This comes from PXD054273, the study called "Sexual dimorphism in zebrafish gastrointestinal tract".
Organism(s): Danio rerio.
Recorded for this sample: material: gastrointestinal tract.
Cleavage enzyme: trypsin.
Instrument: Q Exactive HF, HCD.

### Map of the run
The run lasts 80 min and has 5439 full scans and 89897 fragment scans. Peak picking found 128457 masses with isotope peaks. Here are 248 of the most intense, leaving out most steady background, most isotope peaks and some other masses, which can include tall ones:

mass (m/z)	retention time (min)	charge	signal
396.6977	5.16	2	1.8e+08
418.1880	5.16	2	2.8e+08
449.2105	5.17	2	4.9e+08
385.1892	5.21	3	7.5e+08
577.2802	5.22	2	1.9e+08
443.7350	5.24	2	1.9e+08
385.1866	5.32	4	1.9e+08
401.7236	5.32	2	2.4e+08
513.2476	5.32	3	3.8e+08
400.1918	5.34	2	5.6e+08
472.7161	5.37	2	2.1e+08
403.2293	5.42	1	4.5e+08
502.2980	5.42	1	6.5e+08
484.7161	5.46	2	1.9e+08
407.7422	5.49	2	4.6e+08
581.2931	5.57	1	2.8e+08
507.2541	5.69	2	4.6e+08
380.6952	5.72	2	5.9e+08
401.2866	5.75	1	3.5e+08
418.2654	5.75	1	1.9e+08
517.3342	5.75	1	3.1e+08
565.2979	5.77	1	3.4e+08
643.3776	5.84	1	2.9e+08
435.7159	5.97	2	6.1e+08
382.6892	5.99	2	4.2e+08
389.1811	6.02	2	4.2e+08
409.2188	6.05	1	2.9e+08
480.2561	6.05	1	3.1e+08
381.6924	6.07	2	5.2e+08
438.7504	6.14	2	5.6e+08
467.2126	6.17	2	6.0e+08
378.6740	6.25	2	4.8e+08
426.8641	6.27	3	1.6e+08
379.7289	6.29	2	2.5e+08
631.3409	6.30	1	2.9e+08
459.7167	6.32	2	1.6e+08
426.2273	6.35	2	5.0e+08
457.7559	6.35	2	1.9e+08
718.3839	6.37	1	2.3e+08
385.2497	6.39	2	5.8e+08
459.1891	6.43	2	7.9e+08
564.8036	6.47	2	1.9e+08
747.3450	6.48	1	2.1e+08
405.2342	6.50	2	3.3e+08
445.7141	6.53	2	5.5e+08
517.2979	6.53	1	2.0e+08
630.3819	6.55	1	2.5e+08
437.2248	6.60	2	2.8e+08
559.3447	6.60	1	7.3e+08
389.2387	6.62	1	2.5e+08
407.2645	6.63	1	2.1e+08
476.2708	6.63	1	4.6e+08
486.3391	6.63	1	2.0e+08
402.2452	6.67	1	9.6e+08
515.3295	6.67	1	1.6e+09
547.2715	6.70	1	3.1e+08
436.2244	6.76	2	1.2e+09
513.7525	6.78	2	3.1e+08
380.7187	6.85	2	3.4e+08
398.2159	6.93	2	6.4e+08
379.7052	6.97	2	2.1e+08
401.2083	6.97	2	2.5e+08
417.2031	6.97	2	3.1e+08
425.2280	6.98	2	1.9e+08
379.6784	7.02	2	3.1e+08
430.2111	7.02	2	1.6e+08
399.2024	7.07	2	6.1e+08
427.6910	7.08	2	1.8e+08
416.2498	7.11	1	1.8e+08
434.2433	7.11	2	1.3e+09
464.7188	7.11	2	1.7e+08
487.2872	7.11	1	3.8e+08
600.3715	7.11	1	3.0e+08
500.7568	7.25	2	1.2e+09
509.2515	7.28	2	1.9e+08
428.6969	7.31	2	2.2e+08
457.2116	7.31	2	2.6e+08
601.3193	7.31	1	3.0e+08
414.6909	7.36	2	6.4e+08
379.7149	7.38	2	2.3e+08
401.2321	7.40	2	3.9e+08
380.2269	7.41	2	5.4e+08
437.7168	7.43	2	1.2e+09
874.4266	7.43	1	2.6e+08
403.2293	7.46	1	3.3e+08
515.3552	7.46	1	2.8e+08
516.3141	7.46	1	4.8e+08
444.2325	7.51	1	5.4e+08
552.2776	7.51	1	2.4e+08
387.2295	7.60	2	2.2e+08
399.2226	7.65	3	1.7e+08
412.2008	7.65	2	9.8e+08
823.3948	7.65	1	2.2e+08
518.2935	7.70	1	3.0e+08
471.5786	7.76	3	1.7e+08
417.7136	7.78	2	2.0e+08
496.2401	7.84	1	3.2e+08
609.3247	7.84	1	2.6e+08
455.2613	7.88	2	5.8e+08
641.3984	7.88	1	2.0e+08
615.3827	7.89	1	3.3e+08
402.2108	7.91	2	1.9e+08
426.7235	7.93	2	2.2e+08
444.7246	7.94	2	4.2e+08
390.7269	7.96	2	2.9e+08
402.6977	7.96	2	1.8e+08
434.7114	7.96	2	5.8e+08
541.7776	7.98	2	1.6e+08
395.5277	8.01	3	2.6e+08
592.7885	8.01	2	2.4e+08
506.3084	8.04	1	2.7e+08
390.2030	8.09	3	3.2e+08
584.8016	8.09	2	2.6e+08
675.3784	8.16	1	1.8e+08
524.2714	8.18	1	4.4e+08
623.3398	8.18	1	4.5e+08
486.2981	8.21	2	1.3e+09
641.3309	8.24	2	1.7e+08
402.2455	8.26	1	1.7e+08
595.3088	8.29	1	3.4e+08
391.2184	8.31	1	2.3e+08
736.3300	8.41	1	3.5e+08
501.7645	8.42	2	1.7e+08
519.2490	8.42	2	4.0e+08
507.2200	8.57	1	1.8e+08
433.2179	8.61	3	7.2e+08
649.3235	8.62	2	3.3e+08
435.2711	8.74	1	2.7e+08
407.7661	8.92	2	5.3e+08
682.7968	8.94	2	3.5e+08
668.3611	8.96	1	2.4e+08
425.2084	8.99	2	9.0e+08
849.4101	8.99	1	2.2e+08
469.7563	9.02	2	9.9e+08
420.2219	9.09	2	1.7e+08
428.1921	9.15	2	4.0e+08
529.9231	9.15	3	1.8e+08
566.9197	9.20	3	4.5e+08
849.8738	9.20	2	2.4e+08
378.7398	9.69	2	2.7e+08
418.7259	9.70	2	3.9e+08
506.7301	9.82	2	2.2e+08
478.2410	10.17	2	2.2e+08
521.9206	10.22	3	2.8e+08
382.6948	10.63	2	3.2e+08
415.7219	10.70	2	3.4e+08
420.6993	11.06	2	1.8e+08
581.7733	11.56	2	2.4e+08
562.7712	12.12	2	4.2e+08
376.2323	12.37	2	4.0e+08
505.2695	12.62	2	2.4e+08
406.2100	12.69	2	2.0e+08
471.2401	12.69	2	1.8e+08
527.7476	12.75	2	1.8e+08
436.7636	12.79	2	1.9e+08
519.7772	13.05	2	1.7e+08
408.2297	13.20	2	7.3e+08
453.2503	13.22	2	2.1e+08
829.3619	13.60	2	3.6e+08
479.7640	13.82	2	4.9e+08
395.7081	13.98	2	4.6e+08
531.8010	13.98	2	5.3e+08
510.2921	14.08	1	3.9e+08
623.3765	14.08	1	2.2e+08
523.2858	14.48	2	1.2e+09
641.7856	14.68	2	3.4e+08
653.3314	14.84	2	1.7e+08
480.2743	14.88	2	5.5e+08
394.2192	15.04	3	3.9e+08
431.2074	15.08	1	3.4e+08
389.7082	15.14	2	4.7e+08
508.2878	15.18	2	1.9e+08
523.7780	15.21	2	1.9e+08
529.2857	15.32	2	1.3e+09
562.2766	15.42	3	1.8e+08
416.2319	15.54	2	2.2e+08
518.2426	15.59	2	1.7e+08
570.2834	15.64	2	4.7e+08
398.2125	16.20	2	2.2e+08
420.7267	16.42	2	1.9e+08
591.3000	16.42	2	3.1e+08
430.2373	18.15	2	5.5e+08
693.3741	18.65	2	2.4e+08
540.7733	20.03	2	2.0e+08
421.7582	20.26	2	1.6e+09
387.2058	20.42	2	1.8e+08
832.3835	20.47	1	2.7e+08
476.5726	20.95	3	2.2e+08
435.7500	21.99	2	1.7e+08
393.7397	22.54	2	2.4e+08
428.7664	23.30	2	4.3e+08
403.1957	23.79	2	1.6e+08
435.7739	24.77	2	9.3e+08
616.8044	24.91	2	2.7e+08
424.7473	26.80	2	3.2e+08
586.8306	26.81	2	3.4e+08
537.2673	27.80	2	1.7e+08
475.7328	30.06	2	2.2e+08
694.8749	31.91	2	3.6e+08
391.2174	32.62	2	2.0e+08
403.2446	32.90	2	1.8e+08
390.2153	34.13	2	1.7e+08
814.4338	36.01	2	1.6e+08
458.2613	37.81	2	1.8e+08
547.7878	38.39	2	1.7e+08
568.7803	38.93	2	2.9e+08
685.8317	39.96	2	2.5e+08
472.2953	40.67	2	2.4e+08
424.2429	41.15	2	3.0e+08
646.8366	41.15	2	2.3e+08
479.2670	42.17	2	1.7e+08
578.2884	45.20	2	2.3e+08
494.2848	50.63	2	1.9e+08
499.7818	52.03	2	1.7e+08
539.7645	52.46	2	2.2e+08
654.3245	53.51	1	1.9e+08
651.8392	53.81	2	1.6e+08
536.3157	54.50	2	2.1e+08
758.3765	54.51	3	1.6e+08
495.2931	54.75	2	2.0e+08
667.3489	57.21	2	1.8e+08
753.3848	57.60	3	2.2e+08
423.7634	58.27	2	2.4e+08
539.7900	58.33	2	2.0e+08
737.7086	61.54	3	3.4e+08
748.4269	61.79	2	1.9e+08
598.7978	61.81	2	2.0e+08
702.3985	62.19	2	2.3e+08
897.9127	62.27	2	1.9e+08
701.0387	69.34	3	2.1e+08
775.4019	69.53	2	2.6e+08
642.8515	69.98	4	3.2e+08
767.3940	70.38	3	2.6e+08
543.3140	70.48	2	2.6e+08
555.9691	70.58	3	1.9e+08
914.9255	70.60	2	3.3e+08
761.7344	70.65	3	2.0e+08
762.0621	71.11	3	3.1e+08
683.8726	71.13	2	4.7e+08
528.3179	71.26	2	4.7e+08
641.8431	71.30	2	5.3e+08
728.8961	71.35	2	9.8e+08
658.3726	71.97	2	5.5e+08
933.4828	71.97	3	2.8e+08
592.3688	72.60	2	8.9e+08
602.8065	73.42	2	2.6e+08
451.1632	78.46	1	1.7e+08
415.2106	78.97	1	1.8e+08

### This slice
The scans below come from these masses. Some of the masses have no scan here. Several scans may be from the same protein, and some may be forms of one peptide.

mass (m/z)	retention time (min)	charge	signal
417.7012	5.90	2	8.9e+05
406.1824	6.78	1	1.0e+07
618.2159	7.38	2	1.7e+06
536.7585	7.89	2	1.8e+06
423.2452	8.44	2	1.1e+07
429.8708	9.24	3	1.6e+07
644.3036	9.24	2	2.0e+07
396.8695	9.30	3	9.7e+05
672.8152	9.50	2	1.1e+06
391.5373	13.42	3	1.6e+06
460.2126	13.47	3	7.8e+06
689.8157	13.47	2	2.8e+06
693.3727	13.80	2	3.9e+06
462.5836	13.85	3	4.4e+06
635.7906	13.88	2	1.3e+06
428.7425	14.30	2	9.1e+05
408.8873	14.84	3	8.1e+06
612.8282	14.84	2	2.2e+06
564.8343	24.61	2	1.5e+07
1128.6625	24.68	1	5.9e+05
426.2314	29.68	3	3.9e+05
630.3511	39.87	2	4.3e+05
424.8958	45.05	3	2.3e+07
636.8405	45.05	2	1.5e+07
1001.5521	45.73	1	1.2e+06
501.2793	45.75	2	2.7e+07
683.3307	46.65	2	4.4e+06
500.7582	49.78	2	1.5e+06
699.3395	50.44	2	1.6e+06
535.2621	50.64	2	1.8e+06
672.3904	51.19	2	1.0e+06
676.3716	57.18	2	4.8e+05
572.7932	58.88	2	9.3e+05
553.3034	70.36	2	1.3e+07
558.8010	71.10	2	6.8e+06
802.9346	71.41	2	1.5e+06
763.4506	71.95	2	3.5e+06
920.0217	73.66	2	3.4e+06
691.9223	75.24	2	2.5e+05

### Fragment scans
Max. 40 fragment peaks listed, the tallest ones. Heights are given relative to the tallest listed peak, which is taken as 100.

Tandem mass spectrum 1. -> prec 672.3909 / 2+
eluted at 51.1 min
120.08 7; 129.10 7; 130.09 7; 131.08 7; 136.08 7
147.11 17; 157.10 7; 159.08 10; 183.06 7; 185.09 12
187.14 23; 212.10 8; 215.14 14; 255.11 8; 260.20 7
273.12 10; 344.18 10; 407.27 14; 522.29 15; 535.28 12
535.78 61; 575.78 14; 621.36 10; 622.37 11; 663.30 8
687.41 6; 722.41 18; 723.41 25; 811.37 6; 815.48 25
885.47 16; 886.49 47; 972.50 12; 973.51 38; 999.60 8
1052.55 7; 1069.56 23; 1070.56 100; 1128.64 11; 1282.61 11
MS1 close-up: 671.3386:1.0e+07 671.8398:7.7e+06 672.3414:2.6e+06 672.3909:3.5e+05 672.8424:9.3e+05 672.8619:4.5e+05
Match: TIELAGATVQAIR as its M+1 isotope
Probability: 0.80
Other candidates: none
From: Dimethylglycine dehydrogenase, mitochondrial (dmgdh, A0AC58IBU5), if the peptide is right
Ions assigned:
y(8)	815.48
a(2)	187.14
b(2)	215.14
y(11)	1128.64
b(3)	344.18
y(12)(2+)	621.36
y(10)	999.60
y(6)	687.41

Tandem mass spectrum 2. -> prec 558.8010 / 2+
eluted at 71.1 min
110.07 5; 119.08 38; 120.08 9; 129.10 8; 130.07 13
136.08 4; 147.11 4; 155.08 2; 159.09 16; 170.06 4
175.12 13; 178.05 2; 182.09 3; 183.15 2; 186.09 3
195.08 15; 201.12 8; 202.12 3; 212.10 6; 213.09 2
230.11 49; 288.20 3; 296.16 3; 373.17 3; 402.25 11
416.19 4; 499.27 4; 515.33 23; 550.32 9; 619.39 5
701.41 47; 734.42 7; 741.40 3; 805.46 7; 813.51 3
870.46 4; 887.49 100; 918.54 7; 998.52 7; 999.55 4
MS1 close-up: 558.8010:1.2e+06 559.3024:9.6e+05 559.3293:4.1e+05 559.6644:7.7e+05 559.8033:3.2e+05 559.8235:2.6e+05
Match: TQWWLNLR
Probability: 0.99
Other candidates: none
From: ATP-dependent 6-phosphofructokinase (pfkla, E7F9M6)
Ions assigned:
y(6)	887.49
b(2)	230.11
y(5)	701.41
y(4)	515.33
imm. W	159.09
y(1)	175.12
y(3)	402.25
y(7)-NH3	998.52
b(2)-H2O	212.10
y(6)-NH3	870.46
b(3)	416.19
a(2)	202.12
internal WW	373.17
y(2)	288.20
b(2)-NH3	213.09

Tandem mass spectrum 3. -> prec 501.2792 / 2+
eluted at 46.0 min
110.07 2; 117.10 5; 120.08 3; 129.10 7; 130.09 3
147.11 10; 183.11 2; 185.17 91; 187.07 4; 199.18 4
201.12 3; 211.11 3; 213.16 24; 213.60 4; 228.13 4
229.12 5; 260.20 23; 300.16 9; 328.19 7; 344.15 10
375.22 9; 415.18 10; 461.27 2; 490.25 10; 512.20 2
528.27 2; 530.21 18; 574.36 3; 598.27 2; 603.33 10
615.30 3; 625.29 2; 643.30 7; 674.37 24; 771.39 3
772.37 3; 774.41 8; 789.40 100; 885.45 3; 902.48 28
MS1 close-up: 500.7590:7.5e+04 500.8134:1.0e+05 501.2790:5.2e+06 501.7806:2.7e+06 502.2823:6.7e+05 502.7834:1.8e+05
Match: VLDALDDIK
Probability: 0.99
Other candidates: none
From: Carbonic anhydrase (cahz, Q92051)
Ions assigned:
y(7)	789.40
a(2)	185.17
y(8)	902.48
b(2)	213.16
y(6)	674.37
y(2)	260.20
y(5)	603.33
y(1)	147.11
y(4)	490.25
internal LDD	344.15
internal DALD	415.18
internal LDA	300.16
y(3)	375.22
b(3)	328.19
y(1)-H2O	129.10
internal LD	229.12
internal DA	187.07
y(7)-H2O	771.39
y(7)-NH3	772.37
y(1)-NH3	130.09
internal LD-CO	201.12
y(8)-NH3	885.45

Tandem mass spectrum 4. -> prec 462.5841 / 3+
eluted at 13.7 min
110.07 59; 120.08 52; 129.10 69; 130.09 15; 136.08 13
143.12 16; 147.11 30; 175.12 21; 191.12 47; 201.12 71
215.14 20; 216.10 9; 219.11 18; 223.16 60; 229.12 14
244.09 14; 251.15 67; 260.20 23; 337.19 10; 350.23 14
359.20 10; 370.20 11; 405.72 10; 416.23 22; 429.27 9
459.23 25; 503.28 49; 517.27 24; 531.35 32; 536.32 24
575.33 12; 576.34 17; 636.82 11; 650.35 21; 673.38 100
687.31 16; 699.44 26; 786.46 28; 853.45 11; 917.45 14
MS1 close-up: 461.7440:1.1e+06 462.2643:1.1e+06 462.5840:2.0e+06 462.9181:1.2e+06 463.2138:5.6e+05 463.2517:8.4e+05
Match: NTDNKNPATAVLK
Probability: 0.90
Other candidates: none
From: Tetraspanin (cd81a, Q6PFU1)
Ions assigned:
y(1)-H2O	129.10
y(5)	531.35
y(1)	147.11
y(7)	699.44
y(2)	260.20
b(6)	687.31
y(1)-NH3	130.09
y(7)(2+)	350.23
b(2)	216.10

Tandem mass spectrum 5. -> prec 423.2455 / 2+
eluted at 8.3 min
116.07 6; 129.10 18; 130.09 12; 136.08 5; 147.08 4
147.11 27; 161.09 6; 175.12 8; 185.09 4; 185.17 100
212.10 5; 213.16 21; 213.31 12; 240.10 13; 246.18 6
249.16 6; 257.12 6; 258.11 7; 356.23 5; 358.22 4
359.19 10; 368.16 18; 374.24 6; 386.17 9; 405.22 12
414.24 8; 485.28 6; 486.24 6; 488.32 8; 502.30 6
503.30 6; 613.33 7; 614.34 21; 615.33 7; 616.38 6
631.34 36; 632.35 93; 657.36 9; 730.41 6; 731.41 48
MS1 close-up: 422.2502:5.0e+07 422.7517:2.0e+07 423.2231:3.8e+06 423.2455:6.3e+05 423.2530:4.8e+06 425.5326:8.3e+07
Match: QTQTIVR
Probability: 0.90
Other candidates: none
From: Synaptogyrin (syngr2a, A1L1F7)
Ions assigned:
y(1)	175.12
y(4)	488.32
precursor-H2O(2+)	414.24
y(5)	616.38
b(2)-H2O	212.10

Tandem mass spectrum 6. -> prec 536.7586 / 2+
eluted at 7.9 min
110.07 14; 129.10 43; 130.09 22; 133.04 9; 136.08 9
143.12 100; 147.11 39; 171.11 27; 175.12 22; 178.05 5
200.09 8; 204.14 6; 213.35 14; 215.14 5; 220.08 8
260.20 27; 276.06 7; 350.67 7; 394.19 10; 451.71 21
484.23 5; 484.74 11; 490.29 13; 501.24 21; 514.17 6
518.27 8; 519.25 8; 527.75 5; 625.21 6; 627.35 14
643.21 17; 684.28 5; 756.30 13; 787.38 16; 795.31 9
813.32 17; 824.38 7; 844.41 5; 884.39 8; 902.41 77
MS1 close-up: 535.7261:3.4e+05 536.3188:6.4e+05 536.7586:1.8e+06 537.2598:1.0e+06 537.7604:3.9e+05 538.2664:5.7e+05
Match: AVDC[+57.0215]HTEIK
Probability: 0.99
Other candidates: none
From: Tetraspanin (cd81a, Q6PFU1)
Ions assigned:
a(2)	143.12
y(7)	902.41
y(1)-H2O	129.10
y(1)	147.11
y(2)	260.20
b(2)	171.11
y(1)-NH3	130.09
y(8)(2+)	501.24
y(7)(2+)	451.71
b(7)	813.32
y(6)	787.38
imm. H	110.07
y(5)	627.35
y(4)	490.29
y(6)(2+)	394.19
b(7)-H2O	795.31
imm. C(cam)	133.04
y(7)-H2O	884.39
internal DC[+57.0215]	276.06
internal DC[+57.0215]HT	514.17
b(6)	684.28

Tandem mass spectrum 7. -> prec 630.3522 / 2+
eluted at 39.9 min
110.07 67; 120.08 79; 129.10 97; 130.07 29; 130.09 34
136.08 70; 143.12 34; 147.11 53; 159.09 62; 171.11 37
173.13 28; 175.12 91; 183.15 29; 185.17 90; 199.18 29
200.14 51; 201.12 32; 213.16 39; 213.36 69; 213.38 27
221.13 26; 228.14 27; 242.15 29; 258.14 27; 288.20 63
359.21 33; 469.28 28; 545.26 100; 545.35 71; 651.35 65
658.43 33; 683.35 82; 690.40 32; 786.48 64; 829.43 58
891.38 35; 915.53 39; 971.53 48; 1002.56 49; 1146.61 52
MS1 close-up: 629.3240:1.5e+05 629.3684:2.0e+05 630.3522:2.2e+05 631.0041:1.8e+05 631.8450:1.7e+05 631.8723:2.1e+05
Match: IGSSEQLSAVIR
Probability: 0.99
Other candidates: none
From: Transmembrane protein 64 (tmem64, Q1LU94)
Ions assigned:
y(1)	175.12
y(5)	545.35
y(7)	786.48
y(2)	288.20
y(11)	1146.61
y(9)	1002.56
y(8)	915.53
b(2)	171.11
a(2)	143.12
y(6)	658.43
b(3)	258.14

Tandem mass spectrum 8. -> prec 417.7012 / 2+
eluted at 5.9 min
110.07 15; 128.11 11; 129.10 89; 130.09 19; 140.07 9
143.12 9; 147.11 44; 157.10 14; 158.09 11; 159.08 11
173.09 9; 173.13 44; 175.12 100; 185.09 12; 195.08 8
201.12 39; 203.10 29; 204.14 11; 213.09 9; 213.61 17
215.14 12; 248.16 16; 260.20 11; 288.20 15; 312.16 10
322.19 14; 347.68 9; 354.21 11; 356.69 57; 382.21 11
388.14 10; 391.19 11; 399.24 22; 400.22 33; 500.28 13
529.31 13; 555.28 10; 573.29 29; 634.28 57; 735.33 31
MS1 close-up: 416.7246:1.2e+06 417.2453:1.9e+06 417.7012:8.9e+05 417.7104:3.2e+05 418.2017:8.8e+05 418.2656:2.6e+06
Match: VTGADSER
Probability: 0.65
Other candidates: none
From: Dimethylglycine dehydrogenase, mitochondrial (dmgdh, A0AC58IBU5), if the peptide is right
Ions assigned:
y(1)	175.12
y(6)	634.28
a(2)	173.13
b(2)	201.12
y(7)	735.33
y(3)	391.19
y(1)-NH3	158.09

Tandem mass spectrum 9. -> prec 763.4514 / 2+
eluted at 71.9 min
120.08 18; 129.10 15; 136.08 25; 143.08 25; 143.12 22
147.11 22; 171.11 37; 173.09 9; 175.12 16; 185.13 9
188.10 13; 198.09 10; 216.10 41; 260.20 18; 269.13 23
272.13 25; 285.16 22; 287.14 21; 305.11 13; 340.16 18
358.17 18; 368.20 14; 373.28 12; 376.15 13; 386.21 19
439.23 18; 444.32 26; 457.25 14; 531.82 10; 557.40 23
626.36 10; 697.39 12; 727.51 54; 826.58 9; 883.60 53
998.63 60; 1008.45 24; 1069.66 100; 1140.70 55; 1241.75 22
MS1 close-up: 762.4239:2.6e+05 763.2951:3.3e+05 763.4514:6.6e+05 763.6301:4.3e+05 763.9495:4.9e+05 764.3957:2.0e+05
Match: VANTAADGVGIIALLK
Probability: 0.99
Other candidates: none
From: ADP-sugar pyrophosphatase (nudt5, Q6IQ66)
Ions assigned:
y(11)	1069.66
y(10)	998.63
y(12)	1140.70
y(7)	727.51
y(9)	883.60
internal NT	216.10
b(2)	171.11
y(4)	444.32
internal AA	143.08
internal DGV	272.13
internal ANT-H2O	269.13
y(5)	557.40
a(2)	143.12
y(13)	1241.75
y(1)	147.11
b(3)	285.16
internal ANT	287.14
b(4)	386.21
y(2)	260.20
internal ANTA	358.17
b(5)-H2O	439.23
y(1)-H2O	129.10
b(4)-H2O	368.20
b(5)	457.25
internal NT-CO	188.10
y(3)	373.28
internal NT-H2O	198.09
internal TA	173.09
internal IA	185.13
y(8)	826.58

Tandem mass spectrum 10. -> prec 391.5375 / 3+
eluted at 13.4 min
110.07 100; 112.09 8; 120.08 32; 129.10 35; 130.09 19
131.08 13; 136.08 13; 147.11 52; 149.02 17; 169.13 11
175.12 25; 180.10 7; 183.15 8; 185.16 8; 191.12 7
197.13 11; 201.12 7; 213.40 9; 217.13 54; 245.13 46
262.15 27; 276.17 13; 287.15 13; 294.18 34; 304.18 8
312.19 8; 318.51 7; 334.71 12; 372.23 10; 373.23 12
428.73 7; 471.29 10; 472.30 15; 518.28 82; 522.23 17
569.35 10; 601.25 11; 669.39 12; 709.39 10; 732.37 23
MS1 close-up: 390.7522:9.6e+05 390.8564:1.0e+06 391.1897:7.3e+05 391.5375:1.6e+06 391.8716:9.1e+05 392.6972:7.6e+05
Match: HFRPLMESR
Probability: 0.99
Other candidates: none
From: NADH dehydrogenase [ubiquinone] flavoprotein 1, mitochondrial (ndufv1, Q6AZA2)
Ions assigned:
imm. H	110.07
y(8)(2+)	518.28
imm. F	120.08
y(2)	262.15
y(1)	175.12
y(6)	732.37
y(4)	522.23
internal FR	304.18
imm. R-NH3	112.09

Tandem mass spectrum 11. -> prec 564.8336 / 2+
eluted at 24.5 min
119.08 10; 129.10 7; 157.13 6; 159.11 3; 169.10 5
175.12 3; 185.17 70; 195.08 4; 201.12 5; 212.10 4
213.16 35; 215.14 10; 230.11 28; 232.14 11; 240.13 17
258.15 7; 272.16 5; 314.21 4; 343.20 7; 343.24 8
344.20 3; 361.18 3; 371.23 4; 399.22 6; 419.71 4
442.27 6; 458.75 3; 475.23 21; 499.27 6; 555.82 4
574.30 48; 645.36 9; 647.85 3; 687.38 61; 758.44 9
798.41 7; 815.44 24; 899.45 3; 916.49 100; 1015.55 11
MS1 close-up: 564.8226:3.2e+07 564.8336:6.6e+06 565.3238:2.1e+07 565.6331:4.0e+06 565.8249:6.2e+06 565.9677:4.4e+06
Match: VSAILSSQKPV
Probability: 0.85
Other candidates: none
From: Large ribosomal subunit protein eL28 (rpl28, A0A286YBP4)
Ions assigned:
b(3)-H2O	240.13
y(2)	215.14
y(7)	758.44
y(6)	645.36
y(3)	343.24
b(3)	258.15
b(2)-H2O	169.10
b(4)	371.23
a(2)	159.11

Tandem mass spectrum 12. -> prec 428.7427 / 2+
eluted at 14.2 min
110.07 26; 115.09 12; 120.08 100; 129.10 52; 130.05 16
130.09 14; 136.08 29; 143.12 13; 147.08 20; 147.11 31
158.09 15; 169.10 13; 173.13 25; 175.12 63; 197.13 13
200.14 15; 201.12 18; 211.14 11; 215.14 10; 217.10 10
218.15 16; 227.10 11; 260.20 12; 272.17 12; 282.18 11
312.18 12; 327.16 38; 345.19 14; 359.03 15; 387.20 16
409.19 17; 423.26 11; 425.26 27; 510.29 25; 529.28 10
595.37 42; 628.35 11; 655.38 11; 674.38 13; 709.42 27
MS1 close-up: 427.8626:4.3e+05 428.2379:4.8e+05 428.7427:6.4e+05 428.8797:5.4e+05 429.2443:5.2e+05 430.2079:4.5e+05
Match: FNGLIHR
Probability: 0.99
Other candidates: none
From: Large ribosomal subunit protein eL28 (rpl28, A0A286YBP4)
Ions assigned:
imm. F	120.08
y(1)	175.12
y(5)	595.37
y(3)	425.26
y(6)	709.42
imm. H	110.07
y(1)-NH3	158.09

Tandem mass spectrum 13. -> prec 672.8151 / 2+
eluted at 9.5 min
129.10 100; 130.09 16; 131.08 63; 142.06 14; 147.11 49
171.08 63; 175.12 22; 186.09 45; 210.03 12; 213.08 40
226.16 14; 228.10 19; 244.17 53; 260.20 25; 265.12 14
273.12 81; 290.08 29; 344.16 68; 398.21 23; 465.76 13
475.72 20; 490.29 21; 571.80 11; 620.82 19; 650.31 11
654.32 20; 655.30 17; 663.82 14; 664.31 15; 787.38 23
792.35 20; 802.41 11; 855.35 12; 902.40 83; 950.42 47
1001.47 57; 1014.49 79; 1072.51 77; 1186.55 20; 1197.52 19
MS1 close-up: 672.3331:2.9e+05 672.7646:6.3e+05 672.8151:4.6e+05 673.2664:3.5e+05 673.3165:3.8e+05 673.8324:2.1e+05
Relative to scan 6, this peptide measures about 272.11 Da heavier. Recurring here: scan 6's y(1), y(2), y(4), y(6) and y(7).
Match: [+57.0215]-TNAVDC[+57.0215]HTEIK
Probability: 0.85
Other candidates: none
From: Tetraspanin (cd81a, Q6PFU1)
Ions assigned:
y(1)-H2O	129.10
y(7)	902.40
b(2)	273.12
y(9)	1072.51
b(3)	344.16
a(1)	131.08
y(8)	1001.47
y(1)	147.11
internal NA	186.09
y(2)	260.20
y(6)	787.38
y(4)	490.29
y(10)	1186.55
y(1)-NH3	130.09
precursor-NH3(2+)	664.31
precursor-H2O(2+)	663.82
b(7)	855.35

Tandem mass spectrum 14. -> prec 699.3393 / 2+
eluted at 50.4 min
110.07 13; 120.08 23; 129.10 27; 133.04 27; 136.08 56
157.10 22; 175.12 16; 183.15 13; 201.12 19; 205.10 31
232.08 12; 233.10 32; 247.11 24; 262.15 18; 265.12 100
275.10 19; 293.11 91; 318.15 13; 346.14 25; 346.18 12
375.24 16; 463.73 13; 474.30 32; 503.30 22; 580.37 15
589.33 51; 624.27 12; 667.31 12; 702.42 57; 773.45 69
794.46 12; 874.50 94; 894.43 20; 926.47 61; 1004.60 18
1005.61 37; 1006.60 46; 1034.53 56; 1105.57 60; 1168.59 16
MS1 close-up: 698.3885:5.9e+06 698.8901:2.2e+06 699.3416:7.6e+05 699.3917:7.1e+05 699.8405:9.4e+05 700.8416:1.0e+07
Match: EYAC[+57.0215]TAIDVISR
Probability: 0.99
Other candidates: none
From: Glycerol-3-phosphate dehydrogenase, mitochondrial (gpd2, F1Q555)
Ions assigned:
a(2)	265.12
y(8)	874.50
b(2)	293.11
y(7)	773.45
y(10)	1105.57
y(6)	702.42
imm. Y	136.08
y(9)	1034.53
y(5)	589.33
y(4)	474.30
imm. C(cam)	133.04
b(3)-H2O	346.14
internal IS	201.12
b(2)-H2O	275.10
y(2)	262.15
y(1)	175.12
y(3)	375.24
internal AC[+57.0215]	232.08

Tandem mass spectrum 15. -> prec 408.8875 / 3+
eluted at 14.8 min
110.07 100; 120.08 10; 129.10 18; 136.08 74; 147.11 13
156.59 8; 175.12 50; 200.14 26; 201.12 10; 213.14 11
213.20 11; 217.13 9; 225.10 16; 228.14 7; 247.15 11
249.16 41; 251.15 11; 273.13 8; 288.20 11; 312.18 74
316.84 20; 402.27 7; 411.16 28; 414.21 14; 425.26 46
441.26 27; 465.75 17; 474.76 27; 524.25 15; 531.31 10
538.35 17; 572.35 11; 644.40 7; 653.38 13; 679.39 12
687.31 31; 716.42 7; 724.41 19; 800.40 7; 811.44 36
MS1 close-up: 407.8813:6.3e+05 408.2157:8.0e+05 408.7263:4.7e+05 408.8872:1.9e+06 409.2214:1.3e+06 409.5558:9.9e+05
Match: YIHSADIIHR
Probability: 0.99
Other candidates: none
From: mitogen-activated protein kinase (mapk14a, A0A2R8QE41) (or a close relative)
Ions assigned:
imm. H	110.07
imm. Y	136.08
y(2)	312.18
y(1)	175.12
y(3)	425.26
a(2)	249.16
y(7)	811.44
b(6)	687.31
internal HSAD	411.16
y(8)(2+)	474.76
y(8)(3+)	316.84
y(6)	724.41
y(4)	538.35
y(8)-H2O(2+)	465.75
internal HS	225.10
b(3)	414.21
y(5)	653.38
internal IH	251.15
y(3)(2+)	213.14
y(2)(2+)	156.59
b(7)	800.40

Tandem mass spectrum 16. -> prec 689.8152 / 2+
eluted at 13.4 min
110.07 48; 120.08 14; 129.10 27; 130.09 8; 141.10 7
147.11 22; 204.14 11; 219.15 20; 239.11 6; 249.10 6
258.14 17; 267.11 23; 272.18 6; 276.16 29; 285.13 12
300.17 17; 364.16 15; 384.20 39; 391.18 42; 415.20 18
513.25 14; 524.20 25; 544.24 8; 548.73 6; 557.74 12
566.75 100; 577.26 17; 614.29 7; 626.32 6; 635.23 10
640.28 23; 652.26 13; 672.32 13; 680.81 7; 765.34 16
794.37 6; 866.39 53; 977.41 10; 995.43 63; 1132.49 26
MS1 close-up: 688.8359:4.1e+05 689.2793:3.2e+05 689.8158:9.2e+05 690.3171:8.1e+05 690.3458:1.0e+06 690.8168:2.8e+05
Match: VFHETLQC[+57.0215]C[+57.0215]GK
Probability: 0.99
Other candidates: none
From: Tetraspanin (cd81a, Q6PFU1)
Ions assigned:
y(9)(2+)	566.75
y(8)	995.43
y(7)	866.39
imm. H	110.07
b(3)	384.20
y(1)-H2O	129.10
y(9)	1132.49
y(4)	524.20
internal HE	267.11
y(10)(2+)	640.28
y(1)	147.11
a(2)	219.15
y(6)	765.34
y(3)	364.16
b(4)	513.25
imm. F	120.08
y(5)	652.26
y(9)-H2O(2+)	557.74
internal FH	285.13
y(2)	204.14
y(8)-H2O	977.41
y(5)-NH3	635.23
y(1)-NH3	130.09
b(5)	614.29
precursor-H2O(2+)	680.81
internal HE-H2O	249.10
internal HE-CO	239.11

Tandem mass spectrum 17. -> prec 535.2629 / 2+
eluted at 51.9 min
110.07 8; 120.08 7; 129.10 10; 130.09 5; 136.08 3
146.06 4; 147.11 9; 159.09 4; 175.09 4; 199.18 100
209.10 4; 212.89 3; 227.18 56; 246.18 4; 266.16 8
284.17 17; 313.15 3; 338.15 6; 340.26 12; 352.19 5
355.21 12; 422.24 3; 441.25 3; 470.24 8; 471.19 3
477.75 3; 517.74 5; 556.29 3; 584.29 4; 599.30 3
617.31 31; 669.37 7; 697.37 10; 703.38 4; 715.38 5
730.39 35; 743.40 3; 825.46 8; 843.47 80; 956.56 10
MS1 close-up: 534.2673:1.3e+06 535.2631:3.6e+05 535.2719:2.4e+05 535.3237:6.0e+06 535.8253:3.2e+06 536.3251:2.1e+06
Match: no confident match

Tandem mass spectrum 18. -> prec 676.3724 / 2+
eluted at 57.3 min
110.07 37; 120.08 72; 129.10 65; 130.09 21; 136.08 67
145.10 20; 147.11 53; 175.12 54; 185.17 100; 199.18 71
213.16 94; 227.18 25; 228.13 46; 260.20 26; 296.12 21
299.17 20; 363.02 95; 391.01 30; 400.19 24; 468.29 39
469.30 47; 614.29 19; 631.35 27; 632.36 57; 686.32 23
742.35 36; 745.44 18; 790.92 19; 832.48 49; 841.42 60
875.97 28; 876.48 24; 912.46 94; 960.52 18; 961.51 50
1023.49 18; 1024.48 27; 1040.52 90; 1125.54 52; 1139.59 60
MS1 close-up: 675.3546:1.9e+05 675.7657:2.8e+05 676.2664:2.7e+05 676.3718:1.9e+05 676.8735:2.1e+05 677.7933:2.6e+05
Match: LVVQAVQFYER
Probability: 0.99
Other candidates: none
From: IkappaB kinase (ikbkb, A0A8M1NIE6)
Ions assigned:
a(2)	185.17
b(2)	213.16
y(7)	912.46
y(8)	1040.52
imm. F	120.08
imm. Y	136.08
y(6)	841.42
y(9)	1139.59
y(1)	175.12
internal VQ	228.13
y(5)	742.35
internal VQA	299.17
y(4)	614.29
y(8)-NH3	1023.49

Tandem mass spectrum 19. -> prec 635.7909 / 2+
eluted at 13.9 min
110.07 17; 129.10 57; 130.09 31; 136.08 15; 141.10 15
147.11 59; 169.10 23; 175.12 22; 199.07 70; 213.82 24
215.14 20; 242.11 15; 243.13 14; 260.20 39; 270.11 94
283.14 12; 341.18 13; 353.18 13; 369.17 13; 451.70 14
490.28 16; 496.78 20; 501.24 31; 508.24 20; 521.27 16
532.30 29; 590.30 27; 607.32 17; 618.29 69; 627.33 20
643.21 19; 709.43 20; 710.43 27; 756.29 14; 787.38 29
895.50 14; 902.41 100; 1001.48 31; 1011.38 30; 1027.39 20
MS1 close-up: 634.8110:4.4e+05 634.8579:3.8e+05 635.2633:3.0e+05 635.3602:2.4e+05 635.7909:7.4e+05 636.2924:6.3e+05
Against scan 13, this peptide measures about 74.05 Da lighter. The peaks in common include scan 13's y(1), y(2), y(4), y(6), y(7) and y(8). Moved by the same mass: scan 13's b(2) to 199.07, b(3) to 270.11.
Match: TN[-17.0265]AVDC[+57.0215]HTEIK
Probability: 0.75
Other candidates: none
From: Tetraspanin (cd81a, Q6PFU1), if the peptide is right
Ions assigned:
y(7)	902.41
b(3)	270.11
b(2)	199.07
y(1)	147.11
y(1)-H2O	129.10
y(2)	260.20
y(8)(2+)	501.24
y(1)-NH3	130.09
y(8)	1001.48
b(9)	1011.38
y(6)	787.38
internal EI-CO	215.14
imm. H	110.07
y(4)	490.28
a(3)	242.11
y(7)(2+)	451.70
internal EI	243.13
b(4)	369.17
a(4)	341.18

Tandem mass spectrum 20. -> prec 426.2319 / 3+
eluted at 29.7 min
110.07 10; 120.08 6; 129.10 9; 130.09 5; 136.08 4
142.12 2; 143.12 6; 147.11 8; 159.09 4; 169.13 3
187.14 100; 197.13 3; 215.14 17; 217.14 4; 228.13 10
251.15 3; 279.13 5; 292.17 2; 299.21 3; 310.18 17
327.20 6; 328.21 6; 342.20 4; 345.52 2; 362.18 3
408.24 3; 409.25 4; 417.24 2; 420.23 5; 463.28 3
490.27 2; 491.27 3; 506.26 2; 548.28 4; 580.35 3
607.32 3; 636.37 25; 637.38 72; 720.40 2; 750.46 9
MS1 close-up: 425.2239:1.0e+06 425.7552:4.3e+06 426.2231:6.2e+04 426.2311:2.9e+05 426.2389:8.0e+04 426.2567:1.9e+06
Match: ELHLVHWNTK
Probability: 0.50
Other candidates: none
From: Carbonic anhydrase (cahz, Q92051), if the peptide is right
Ions assigned:
a(2)	215.14
imm. H	110.07
y(1)-H2O	129.10
y(1)	147.11
y(1)-NH3	130.09
precursor-H2O(3+)	420.23
y(4)	548.28
imm. W	159.09
b(3)-H2O	362.18
y(8)(3+)	345.52
b(8)-H2O(2+)	506.26

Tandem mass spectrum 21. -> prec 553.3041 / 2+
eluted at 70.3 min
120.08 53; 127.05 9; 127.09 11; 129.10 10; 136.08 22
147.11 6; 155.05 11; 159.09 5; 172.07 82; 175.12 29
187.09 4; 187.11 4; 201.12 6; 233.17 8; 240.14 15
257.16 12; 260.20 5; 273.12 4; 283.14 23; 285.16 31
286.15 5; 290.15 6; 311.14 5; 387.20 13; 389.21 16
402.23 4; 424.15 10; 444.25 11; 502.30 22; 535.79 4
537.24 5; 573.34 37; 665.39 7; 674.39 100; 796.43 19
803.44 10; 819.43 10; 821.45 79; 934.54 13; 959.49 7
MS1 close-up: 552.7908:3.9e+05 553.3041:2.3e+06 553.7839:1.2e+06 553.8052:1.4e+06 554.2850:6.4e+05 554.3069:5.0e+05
Match: GNLFTAIVDR
Probability: 0.99
Other candidates: none
From: Tetraspanin (cd81a, Q6PFU1)
Ions assigned:
y(6)	674.39
b(2)	172.07
y(7)	821.45
imm. F	120.08
y(5)	573.34
b(3)	285.16
y(1)	175.12
y(4)	502.30
y(3)	389.21
y(8)	934.54
a(3)	257.16
b(2)-NH3	155.05
y(7)-H2O	803.44
y(2)	290.15
y(2)-NH3	273.12
y(7)-H2O(2+)	402.23

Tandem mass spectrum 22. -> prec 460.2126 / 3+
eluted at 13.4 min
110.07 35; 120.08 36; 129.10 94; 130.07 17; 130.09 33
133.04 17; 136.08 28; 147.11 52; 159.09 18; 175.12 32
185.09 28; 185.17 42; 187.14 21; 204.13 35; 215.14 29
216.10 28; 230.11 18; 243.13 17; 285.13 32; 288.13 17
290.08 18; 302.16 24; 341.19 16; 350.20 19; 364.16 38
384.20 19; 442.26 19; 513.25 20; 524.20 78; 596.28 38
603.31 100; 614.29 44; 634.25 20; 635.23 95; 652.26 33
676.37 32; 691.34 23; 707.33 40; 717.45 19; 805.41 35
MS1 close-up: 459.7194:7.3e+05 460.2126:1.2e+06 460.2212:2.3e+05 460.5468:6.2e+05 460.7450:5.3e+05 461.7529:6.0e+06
The same neutral mass as scan 16, at another charge and at about the same time. Recurring here: that scan's b(3), b(4), b(5), y(1), y(2), y(3), y(4) and y(5).
Match: VFHETLQC[+57.0215]C[+57.0215]GK
Probability: 0.99
Other candidates: none
From: Tetraspanin (cd81a, Q6PFU1)
Ions assigned:
y(5)-NH3	635.23
y(1)-H2O	129.10
y(4)	524.20
y(1)	147.11
b(5)	614.29
b(5)-H2O	596.28
y(3)	364.16
imm. F	120.08
y(2)	204.13
imm. H	110.07
y(1)-NH3	130.09
y(5)	652.26
internal FH	285.13
internal TL	215.14
internal TL-CO	187.14
b(4)	513.25
b(3)	384.20
imm. C(cam)	133.04

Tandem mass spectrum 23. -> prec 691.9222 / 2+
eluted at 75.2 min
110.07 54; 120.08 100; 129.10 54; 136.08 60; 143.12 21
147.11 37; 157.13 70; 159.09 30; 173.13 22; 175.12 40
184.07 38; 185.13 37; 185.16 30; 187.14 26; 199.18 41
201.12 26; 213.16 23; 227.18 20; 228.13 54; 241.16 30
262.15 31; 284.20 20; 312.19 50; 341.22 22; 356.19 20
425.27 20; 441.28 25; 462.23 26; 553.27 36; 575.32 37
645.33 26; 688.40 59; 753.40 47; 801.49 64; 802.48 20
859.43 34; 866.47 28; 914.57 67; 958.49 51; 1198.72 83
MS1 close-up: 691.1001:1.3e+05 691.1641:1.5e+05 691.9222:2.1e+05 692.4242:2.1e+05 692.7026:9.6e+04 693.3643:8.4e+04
Match: LNIIIIAEGAISR
Probability: 0.90
Other candidates: none
From: ATP-dependent 6-phosphofructokinase (pfkla, E7F9M6)
Ions assigned:
b(2)	228.13
y(1)	175.12
y(2)	262.15
b(3)	341.22

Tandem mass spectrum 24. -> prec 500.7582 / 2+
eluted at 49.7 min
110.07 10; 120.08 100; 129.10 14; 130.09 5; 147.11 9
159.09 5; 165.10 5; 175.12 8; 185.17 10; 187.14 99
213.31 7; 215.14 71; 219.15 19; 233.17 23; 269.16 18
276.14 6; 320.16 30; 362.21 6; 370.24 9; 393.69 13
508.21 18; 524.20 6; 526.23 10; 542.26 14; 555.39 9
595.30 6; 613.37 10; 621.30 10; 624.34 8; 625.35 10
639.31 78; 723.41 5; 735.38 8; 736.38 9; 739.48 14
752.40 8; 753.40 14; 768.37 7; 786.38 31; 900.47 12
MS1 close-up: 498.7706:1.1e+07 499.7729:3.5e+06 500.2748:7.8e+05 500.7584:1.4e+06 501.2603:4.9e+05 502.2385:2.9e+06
Match: TLFPGTDHI
Probability: 0.98
Other candidates: none
From: mitogen-activated protein kinase (mapk14a, A0A2R8QE41) (or a close relative)
Ions assigned:
imm. F	120.08
a(2)	187.14
y(6)	639.31
b(2)	215.14
y(7)	786.38
y(6)(2+)	320.16
y(2)	269.16
internal PGTDH	508.21
y(5)	542.26
y(7)(2+)	393.69
imm. H	110.07
y(6)-H2O	621.30
y(7)-H2O	768.37
b(3)	362.21

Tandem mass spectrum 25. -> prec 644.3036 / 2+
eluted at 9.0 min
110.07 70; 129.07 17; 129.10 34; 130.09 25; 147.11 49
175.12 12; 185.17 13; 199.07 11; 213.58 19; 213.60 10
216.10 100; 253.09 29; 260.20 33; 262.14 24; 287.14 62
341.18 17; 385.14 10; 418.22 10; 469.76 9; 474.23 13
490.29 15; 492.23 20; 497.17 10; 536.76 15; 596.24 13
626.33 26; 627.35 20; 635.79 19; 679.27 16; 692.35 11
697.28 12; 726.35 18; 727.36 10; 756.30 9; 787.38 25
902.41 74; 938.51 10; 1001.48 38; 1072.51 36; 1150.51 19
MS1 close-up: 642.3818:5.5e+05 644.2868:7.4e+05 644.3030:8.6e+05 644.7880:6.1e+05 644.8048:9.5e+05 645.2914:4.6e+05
Relative to scan 13, this peptide measures about 57.02 Da lighter. Shared peaks include that scan's y(1), y(2), y(4), y(6), y(7), y(8) and y(9). Shifted by that mass: that scan's b(2) to 216.10, b(3) to 287.14.
Match: TNAVDC[+57.0215]HTEIK
Probability: 0.99
Other candidates: none
From: Tetraspanin (cd81a, Q6PFU1)
Ions assigned:
b(2)	216.10
y(7)	902.41
imm. H	110.07
b(3)	287.14
y(1)	147.11
y(8)	1001.48
y(9)	1072.51
y(1)-H2O	129.10
y(2)	260.20
y(1)-NH3	130.09
y(6)	787.38
y(8)-H2O(2+)	492.23
y(5)	627.35
precursor-NH3(2+)	635.79
y(4)	490.29
y(9)(2+)	536.76
b(2)-NH3	199.07

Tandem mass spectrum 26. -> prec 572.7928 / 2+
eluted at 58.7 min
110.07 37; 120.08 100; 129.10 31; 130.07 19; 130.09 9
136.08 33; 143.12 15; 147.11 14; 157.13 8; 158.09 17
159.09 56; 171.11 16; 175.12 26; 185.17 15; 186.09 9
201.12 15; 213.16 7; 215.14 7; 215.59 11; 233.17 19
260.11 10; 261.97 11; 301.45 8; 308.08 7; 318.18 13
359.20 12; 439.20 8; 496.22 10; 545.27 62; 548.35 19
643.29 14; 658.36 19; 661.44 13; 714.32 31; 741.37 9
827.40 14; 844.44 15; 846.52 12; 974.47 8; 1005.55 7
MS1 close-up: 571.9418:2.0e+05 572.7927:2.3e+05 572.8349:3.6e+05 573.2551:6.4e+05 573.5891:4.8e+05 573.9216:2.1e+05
Match: VAFIAFGPHEG
Probability: 0.99
Other candidates: none
From: Large ribosomal subunit protein eL14 (rpl14, Q6DRN7)
Ions assigned:
imm. F	120.08
imm. H	110.07
y(7)	714.32
b(2)	171.11
a(2)	143.12
y(6)	643.29
y(8)	827.40
b(3)	318.18
y(5)	496.22
y(4)	439.20
y(9)	974.47

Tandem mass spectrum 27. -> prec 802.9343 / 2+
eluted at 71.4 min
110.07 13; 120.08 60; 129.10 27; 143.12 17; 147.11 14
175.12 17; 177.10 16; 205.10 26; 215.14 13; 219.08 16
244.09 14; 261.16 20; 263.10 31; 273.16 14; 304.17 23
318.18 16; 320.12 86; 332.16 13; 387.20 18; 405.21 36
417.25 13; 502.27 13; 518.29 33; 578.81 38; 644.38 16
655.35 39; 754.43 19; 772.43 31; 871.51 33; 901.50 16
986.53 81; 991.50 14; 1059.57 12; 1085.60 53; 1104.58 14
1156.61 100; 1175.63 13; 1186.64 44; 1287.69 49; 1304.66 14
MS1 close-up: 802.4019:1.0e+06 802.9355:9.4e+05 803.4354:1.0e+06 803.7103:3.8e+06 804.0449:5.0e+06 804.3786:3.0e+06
Match: GFITTVDVQQVLER
Probability: 0.99
Other candidates: none
From: Glycerol-3-phosphate dehydrogenase, mitochondrial (gpd2, F1Q555)
Ions assigned:
y(8)	986.53
imm. F	120.08
y(9)	1085.60
y(11)	1287.69
y(10)	1186.64
y(7)	871.51
y(6)	772.43
b(2)	205.10
y(2)	304.17
y(6)-H2O	754.43
y(1)	175.12
a(2)	177.10
b(3)	318.18
y(5)	644.38
y(3)	417.25
internal IT	215.14
b(5)-H2O	502.27

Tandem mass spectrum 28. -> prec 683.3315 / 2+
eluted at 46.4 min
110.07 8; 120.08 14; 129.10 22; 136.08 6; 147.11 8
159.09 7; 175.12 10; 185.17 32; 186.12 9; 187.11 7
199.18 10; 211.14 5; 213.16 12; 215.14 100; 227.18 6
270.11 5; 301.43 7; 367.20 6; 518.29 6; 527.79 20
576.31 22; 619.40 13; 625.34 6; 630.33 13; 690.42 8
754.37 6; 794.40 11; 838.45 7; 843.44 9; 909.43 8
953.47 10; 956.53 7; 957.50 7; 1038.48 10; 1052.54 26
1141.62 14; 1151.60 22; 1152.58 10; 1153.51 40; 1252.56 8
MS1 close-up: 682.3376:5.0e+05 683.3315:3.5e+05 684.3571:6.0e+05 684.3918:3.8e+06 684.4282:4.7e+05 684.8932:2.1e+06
Match: IVDEDFELTER
Probability: 0.99
Other candidates: none
From: Myosin light chain kinase, smooth muscle (mylkb, E7FDK2)
Ions assigned:
y(9)	1153.51
a(2)	185.17
imm. F	120.08
b(2)	213.16
y(6)	794.40
y(8)	1038.48
y(1)	175.12
y(7)	909.43
y(10)	1252.56
y(4)	518.29

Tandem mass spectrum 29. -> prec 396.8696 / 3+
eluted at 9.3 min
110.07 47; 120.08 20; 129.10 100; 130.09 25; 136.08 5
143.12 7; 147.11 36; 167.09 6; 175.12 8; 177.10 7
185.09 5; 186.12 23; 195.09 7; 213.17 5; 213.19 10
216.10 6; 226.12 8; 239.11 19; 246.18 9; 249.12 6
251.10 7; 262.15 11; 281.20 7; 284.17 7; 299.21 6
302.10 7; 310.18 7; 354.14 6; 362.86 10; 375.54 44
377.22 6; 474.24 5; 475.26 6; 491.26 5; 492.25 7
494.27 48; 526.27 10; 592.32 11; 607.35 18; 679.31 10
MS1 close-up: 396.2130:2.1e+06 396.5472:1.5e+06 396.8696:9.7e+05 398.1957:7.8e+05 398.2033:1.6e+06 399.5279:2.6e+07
Relative to scan 10, the neutral mass is about 16.00 Da heavier. Shared peaks include that scan's y(1) and y(2). Shifted by that mass, divided by the ion's charge: that scan's y(8)(2+) to 526.27.
Match: HFRPLM[+15.9949]ESR
Probability: 0.90
Other candidates: none
From: NADH dehydrogenase [ubiquinone] flavoprotein 1, mitochondrial (ndufv1, Q6AZA2)
Ions assigned:
imm. H	110.07
precursor-CH4SO(3+)	375.54
imm. F	120.08
y(2)	262.15
y(8)(2+)	526.27
y(1)	175.12

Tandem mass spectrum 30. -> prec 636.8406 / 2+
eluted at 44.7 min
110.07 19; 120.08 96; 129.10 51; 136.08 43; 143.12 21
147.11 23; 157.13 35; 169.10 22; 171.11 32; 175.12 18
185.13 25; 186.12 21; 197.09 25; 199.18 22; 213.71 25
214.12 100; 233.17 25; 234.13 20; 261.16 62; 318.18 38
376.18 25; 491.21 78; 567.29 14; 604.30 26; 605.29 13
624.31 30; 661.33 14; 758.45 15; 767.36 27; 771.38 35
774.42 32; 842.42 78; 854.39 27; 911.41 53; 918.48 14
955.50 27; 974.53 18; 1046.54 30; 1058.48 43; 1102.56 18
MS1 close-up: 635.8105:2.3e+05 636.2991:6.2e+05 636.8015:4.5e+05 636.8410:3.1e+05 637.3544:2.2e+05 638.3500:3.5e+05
Against scan 26, the neutral mass is about 128.10 Da heavier. The peaks in common include scan 26's b(2) and b(3). Moved by the same mass: that scan's y(4) to 567.29 (y(5) here), y(5) to 624.31 (y(6) here), y(6) to 771.38 (y(7) here), y(7) to 842.42 (y(8) here), y(8) to 955.50 (y(9) here).
Match: VAFIAFGPHEGK
Probability: 0.99
Other candidates: none
From: Large ribosomal subunit protein eL14 (rpl14, Q6DRN7)
Ions assigned:
imm. F	120.08
y(8)	842.42
y(1)-H2O	129.10
b(3)	318.18
y(7)	771.38
b(2)	171.11
y(6)	624.31
y(9)	955.50
y(1)	147.11
y(2)-H2O	186.12
a(2)	143.12
imm. H	110.07
y(10)	1102.56
y(5)	567.29

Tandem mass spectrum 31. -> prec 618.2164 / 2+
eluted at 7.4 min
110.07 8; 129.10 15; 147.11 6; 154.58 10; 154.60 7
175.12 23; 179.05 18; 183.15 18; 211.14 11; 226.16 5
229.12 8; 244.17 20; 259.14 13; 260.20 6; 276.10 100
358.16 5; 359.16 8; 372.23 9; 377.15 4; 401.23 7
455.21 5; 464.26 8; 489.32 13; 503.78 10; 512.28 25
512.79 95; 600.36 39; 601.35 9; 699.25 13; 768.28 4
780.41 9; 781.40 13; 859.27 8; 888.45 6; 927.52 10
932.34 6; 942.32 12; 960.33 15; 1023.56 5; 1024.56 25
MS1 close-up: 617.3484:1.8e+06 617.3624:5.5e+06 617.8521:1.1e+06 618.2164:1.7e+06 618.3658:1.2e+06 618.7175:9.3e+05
Match: HESC[+57.0215]GQC[+57.0215]TPC[+57.0215]
Probability: 0.85
Other candidates: none
From: NADH dehydrogenase [ubiquinone] flavoprotein 1, mitochondrial (ndufv1, Q6AZA2)
Ions assigned:
y(2)	276.10
y(1)	179.05
b(8)	960.33
b(6)	699.25
b(8)-H2O	942.32
imm. H	110.07
a(8)	932.34
y(3)	377.15

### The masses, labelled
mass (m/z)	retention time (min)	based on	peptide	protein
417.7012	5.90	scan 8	VTGADSER (uncertain)	dmgdh, if the peptide is right
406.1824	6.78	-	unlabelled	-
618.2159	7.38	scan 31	HESC[+57.0215]GQC[+57.0215]TPC[+57.0215]	ndufv1
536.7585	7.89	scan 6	AVDC[+57.0215]HTEIK	cd81a
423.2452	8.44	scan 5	QTQTIVR	syngr2a
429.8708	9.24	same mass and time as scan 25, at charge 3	TNAVDC[+57.0215]HTEIK	cd81a
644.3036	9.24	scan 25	TNAVDC[+57.0215]HTEIK	cd81a
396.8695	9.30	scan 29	HFRPLM[+15.9949]ESR	ndufv1
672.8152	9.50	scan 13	[+57.0215]-TNAVDC[+57.0215]HTEIK	cd81a
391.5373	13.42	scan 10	HFRPLMESR	ndufv1
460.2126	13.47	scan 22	VFHETLQC[+57.0215]C[+57.0215]GK	cd81a
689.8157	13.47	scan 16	VFHETLQC[+57.0215]C[+57.0215]GK	cd81a
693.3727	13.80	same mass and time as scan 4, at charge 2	NTDNKNPATAVLK	cd81a
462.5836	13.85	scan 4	NTDNKNPATAVLK	cd81a
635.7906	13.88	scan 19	TN[-17.0265]AVDC[+57.0215]HTEIK (uncertain)	cd81a, if the peptide is right
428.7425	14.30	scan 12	FNGLIHR	rpl28
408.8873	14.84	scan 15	YIHSADIIHR	mapk14a (or a close relative)
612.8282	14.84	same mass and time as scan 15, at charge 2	YIHSADIIHR	mapk14a (or a close relative)
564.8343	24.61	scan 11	VSAILSSQKPV	rpl28
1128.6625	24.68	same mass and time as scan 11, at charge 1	VSAILSSQKPV	rpl28
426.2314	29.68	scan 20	ELHLVHWNTK (uncertain)	cahz, if the peptide is right
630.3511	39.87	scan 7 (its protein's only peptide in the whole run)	IGSSEQLSAVIR	tmem64 (rests on one peptide)
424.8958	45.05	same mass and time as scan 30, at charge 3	VAFIAFGPHEGK	rpl14
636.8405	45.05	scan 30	VAFIAFGPHEGK	rpl14
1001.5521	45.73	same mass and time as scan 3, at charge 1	VLDALDDIK	cahz
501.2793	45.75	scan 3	VLDALDDIK	cahz
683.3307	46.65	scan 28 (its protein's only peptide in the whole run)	IVDEDFELTER	mylkb (rests on one peptide)
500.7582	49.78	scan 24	TLFPGTDHI	mapk14a (or a close relative)
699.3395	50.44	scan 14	EYAC[+57.0215]TAIDVISR	gpd2
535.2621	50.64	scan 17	unlabelled	-
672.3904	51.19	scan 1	TIELAGATVQAIR as its M+1 isotope (uncertain)	dmgdh, if the peptide is right
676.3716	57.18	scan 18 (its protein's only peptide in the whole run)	LVVQAVQFYER	ikbkb (rests on one peptide)
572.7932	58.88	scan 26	VAFIAFGPHEG	rpl14
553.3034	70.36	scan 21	GNLFTAIVDR	cd81a
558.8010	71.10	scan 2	TQWWLNLR	pfkla
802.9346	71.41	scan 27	GFITTVDVQQVLER	gpd2
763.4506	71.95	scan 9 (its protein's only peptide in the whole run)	VANTAADGVGIIALLK	nudt5 (rests on one peptide)
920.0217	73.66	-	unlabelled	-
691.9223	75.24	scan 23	LNIIIIAEGAISR	pfkla

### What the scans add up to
- Scans 2 and 23: 2 peptides of ATP-dependent 6-phosphofructokinase (pfkla, E7F9M6). These scans cover residues 257-269 and 738-745 of its 780 residues.
- Scans 4, 6, 13, 16, 21, 22 and 25: 5 peptides of Tetraspanin (cd81a, Q6PFU1). These scans cover residues 140-173 and 185-195 of its 236 residues. Scan 19 may belong here too.
- Scans 10, 29 and 31: 2 peptides of NADH dehydrogenase [ubiquinone] flavoprotein 1, mitochondrial (ndufv1, Q6AZA2). These scans cover residues 407-416 and 472-480 of its 492 residues.
- Scans 11 and 12: 2 peptides of Large ribosomal subunit protein eL28 (rpl28, A0A286YBP4). These scans cover residues 54-60 and 128-138 of its 151 residues.
- Scans 14 and 27: 2 peptides of Glycerol-3-phosphate dehydrogenase, mitochondrial (gpd2, F1Q555). These scans cover residues 542-553 and 640-653 of its 726 residues.
- Scans 15 and 24: 2 peptides of mitogen-activated protein kinase (mapk14a, A0A2R8QE41). These scans cover residues 141-150 and 222-230 of its 361 residues. Each could also come from a close relative.
- Scans 26 and 30: 2 peptides of Large ribosomal subunit protein eL14 (rpl14, Q6DRN7). These scans cover residues 12-23 of its 139 residues.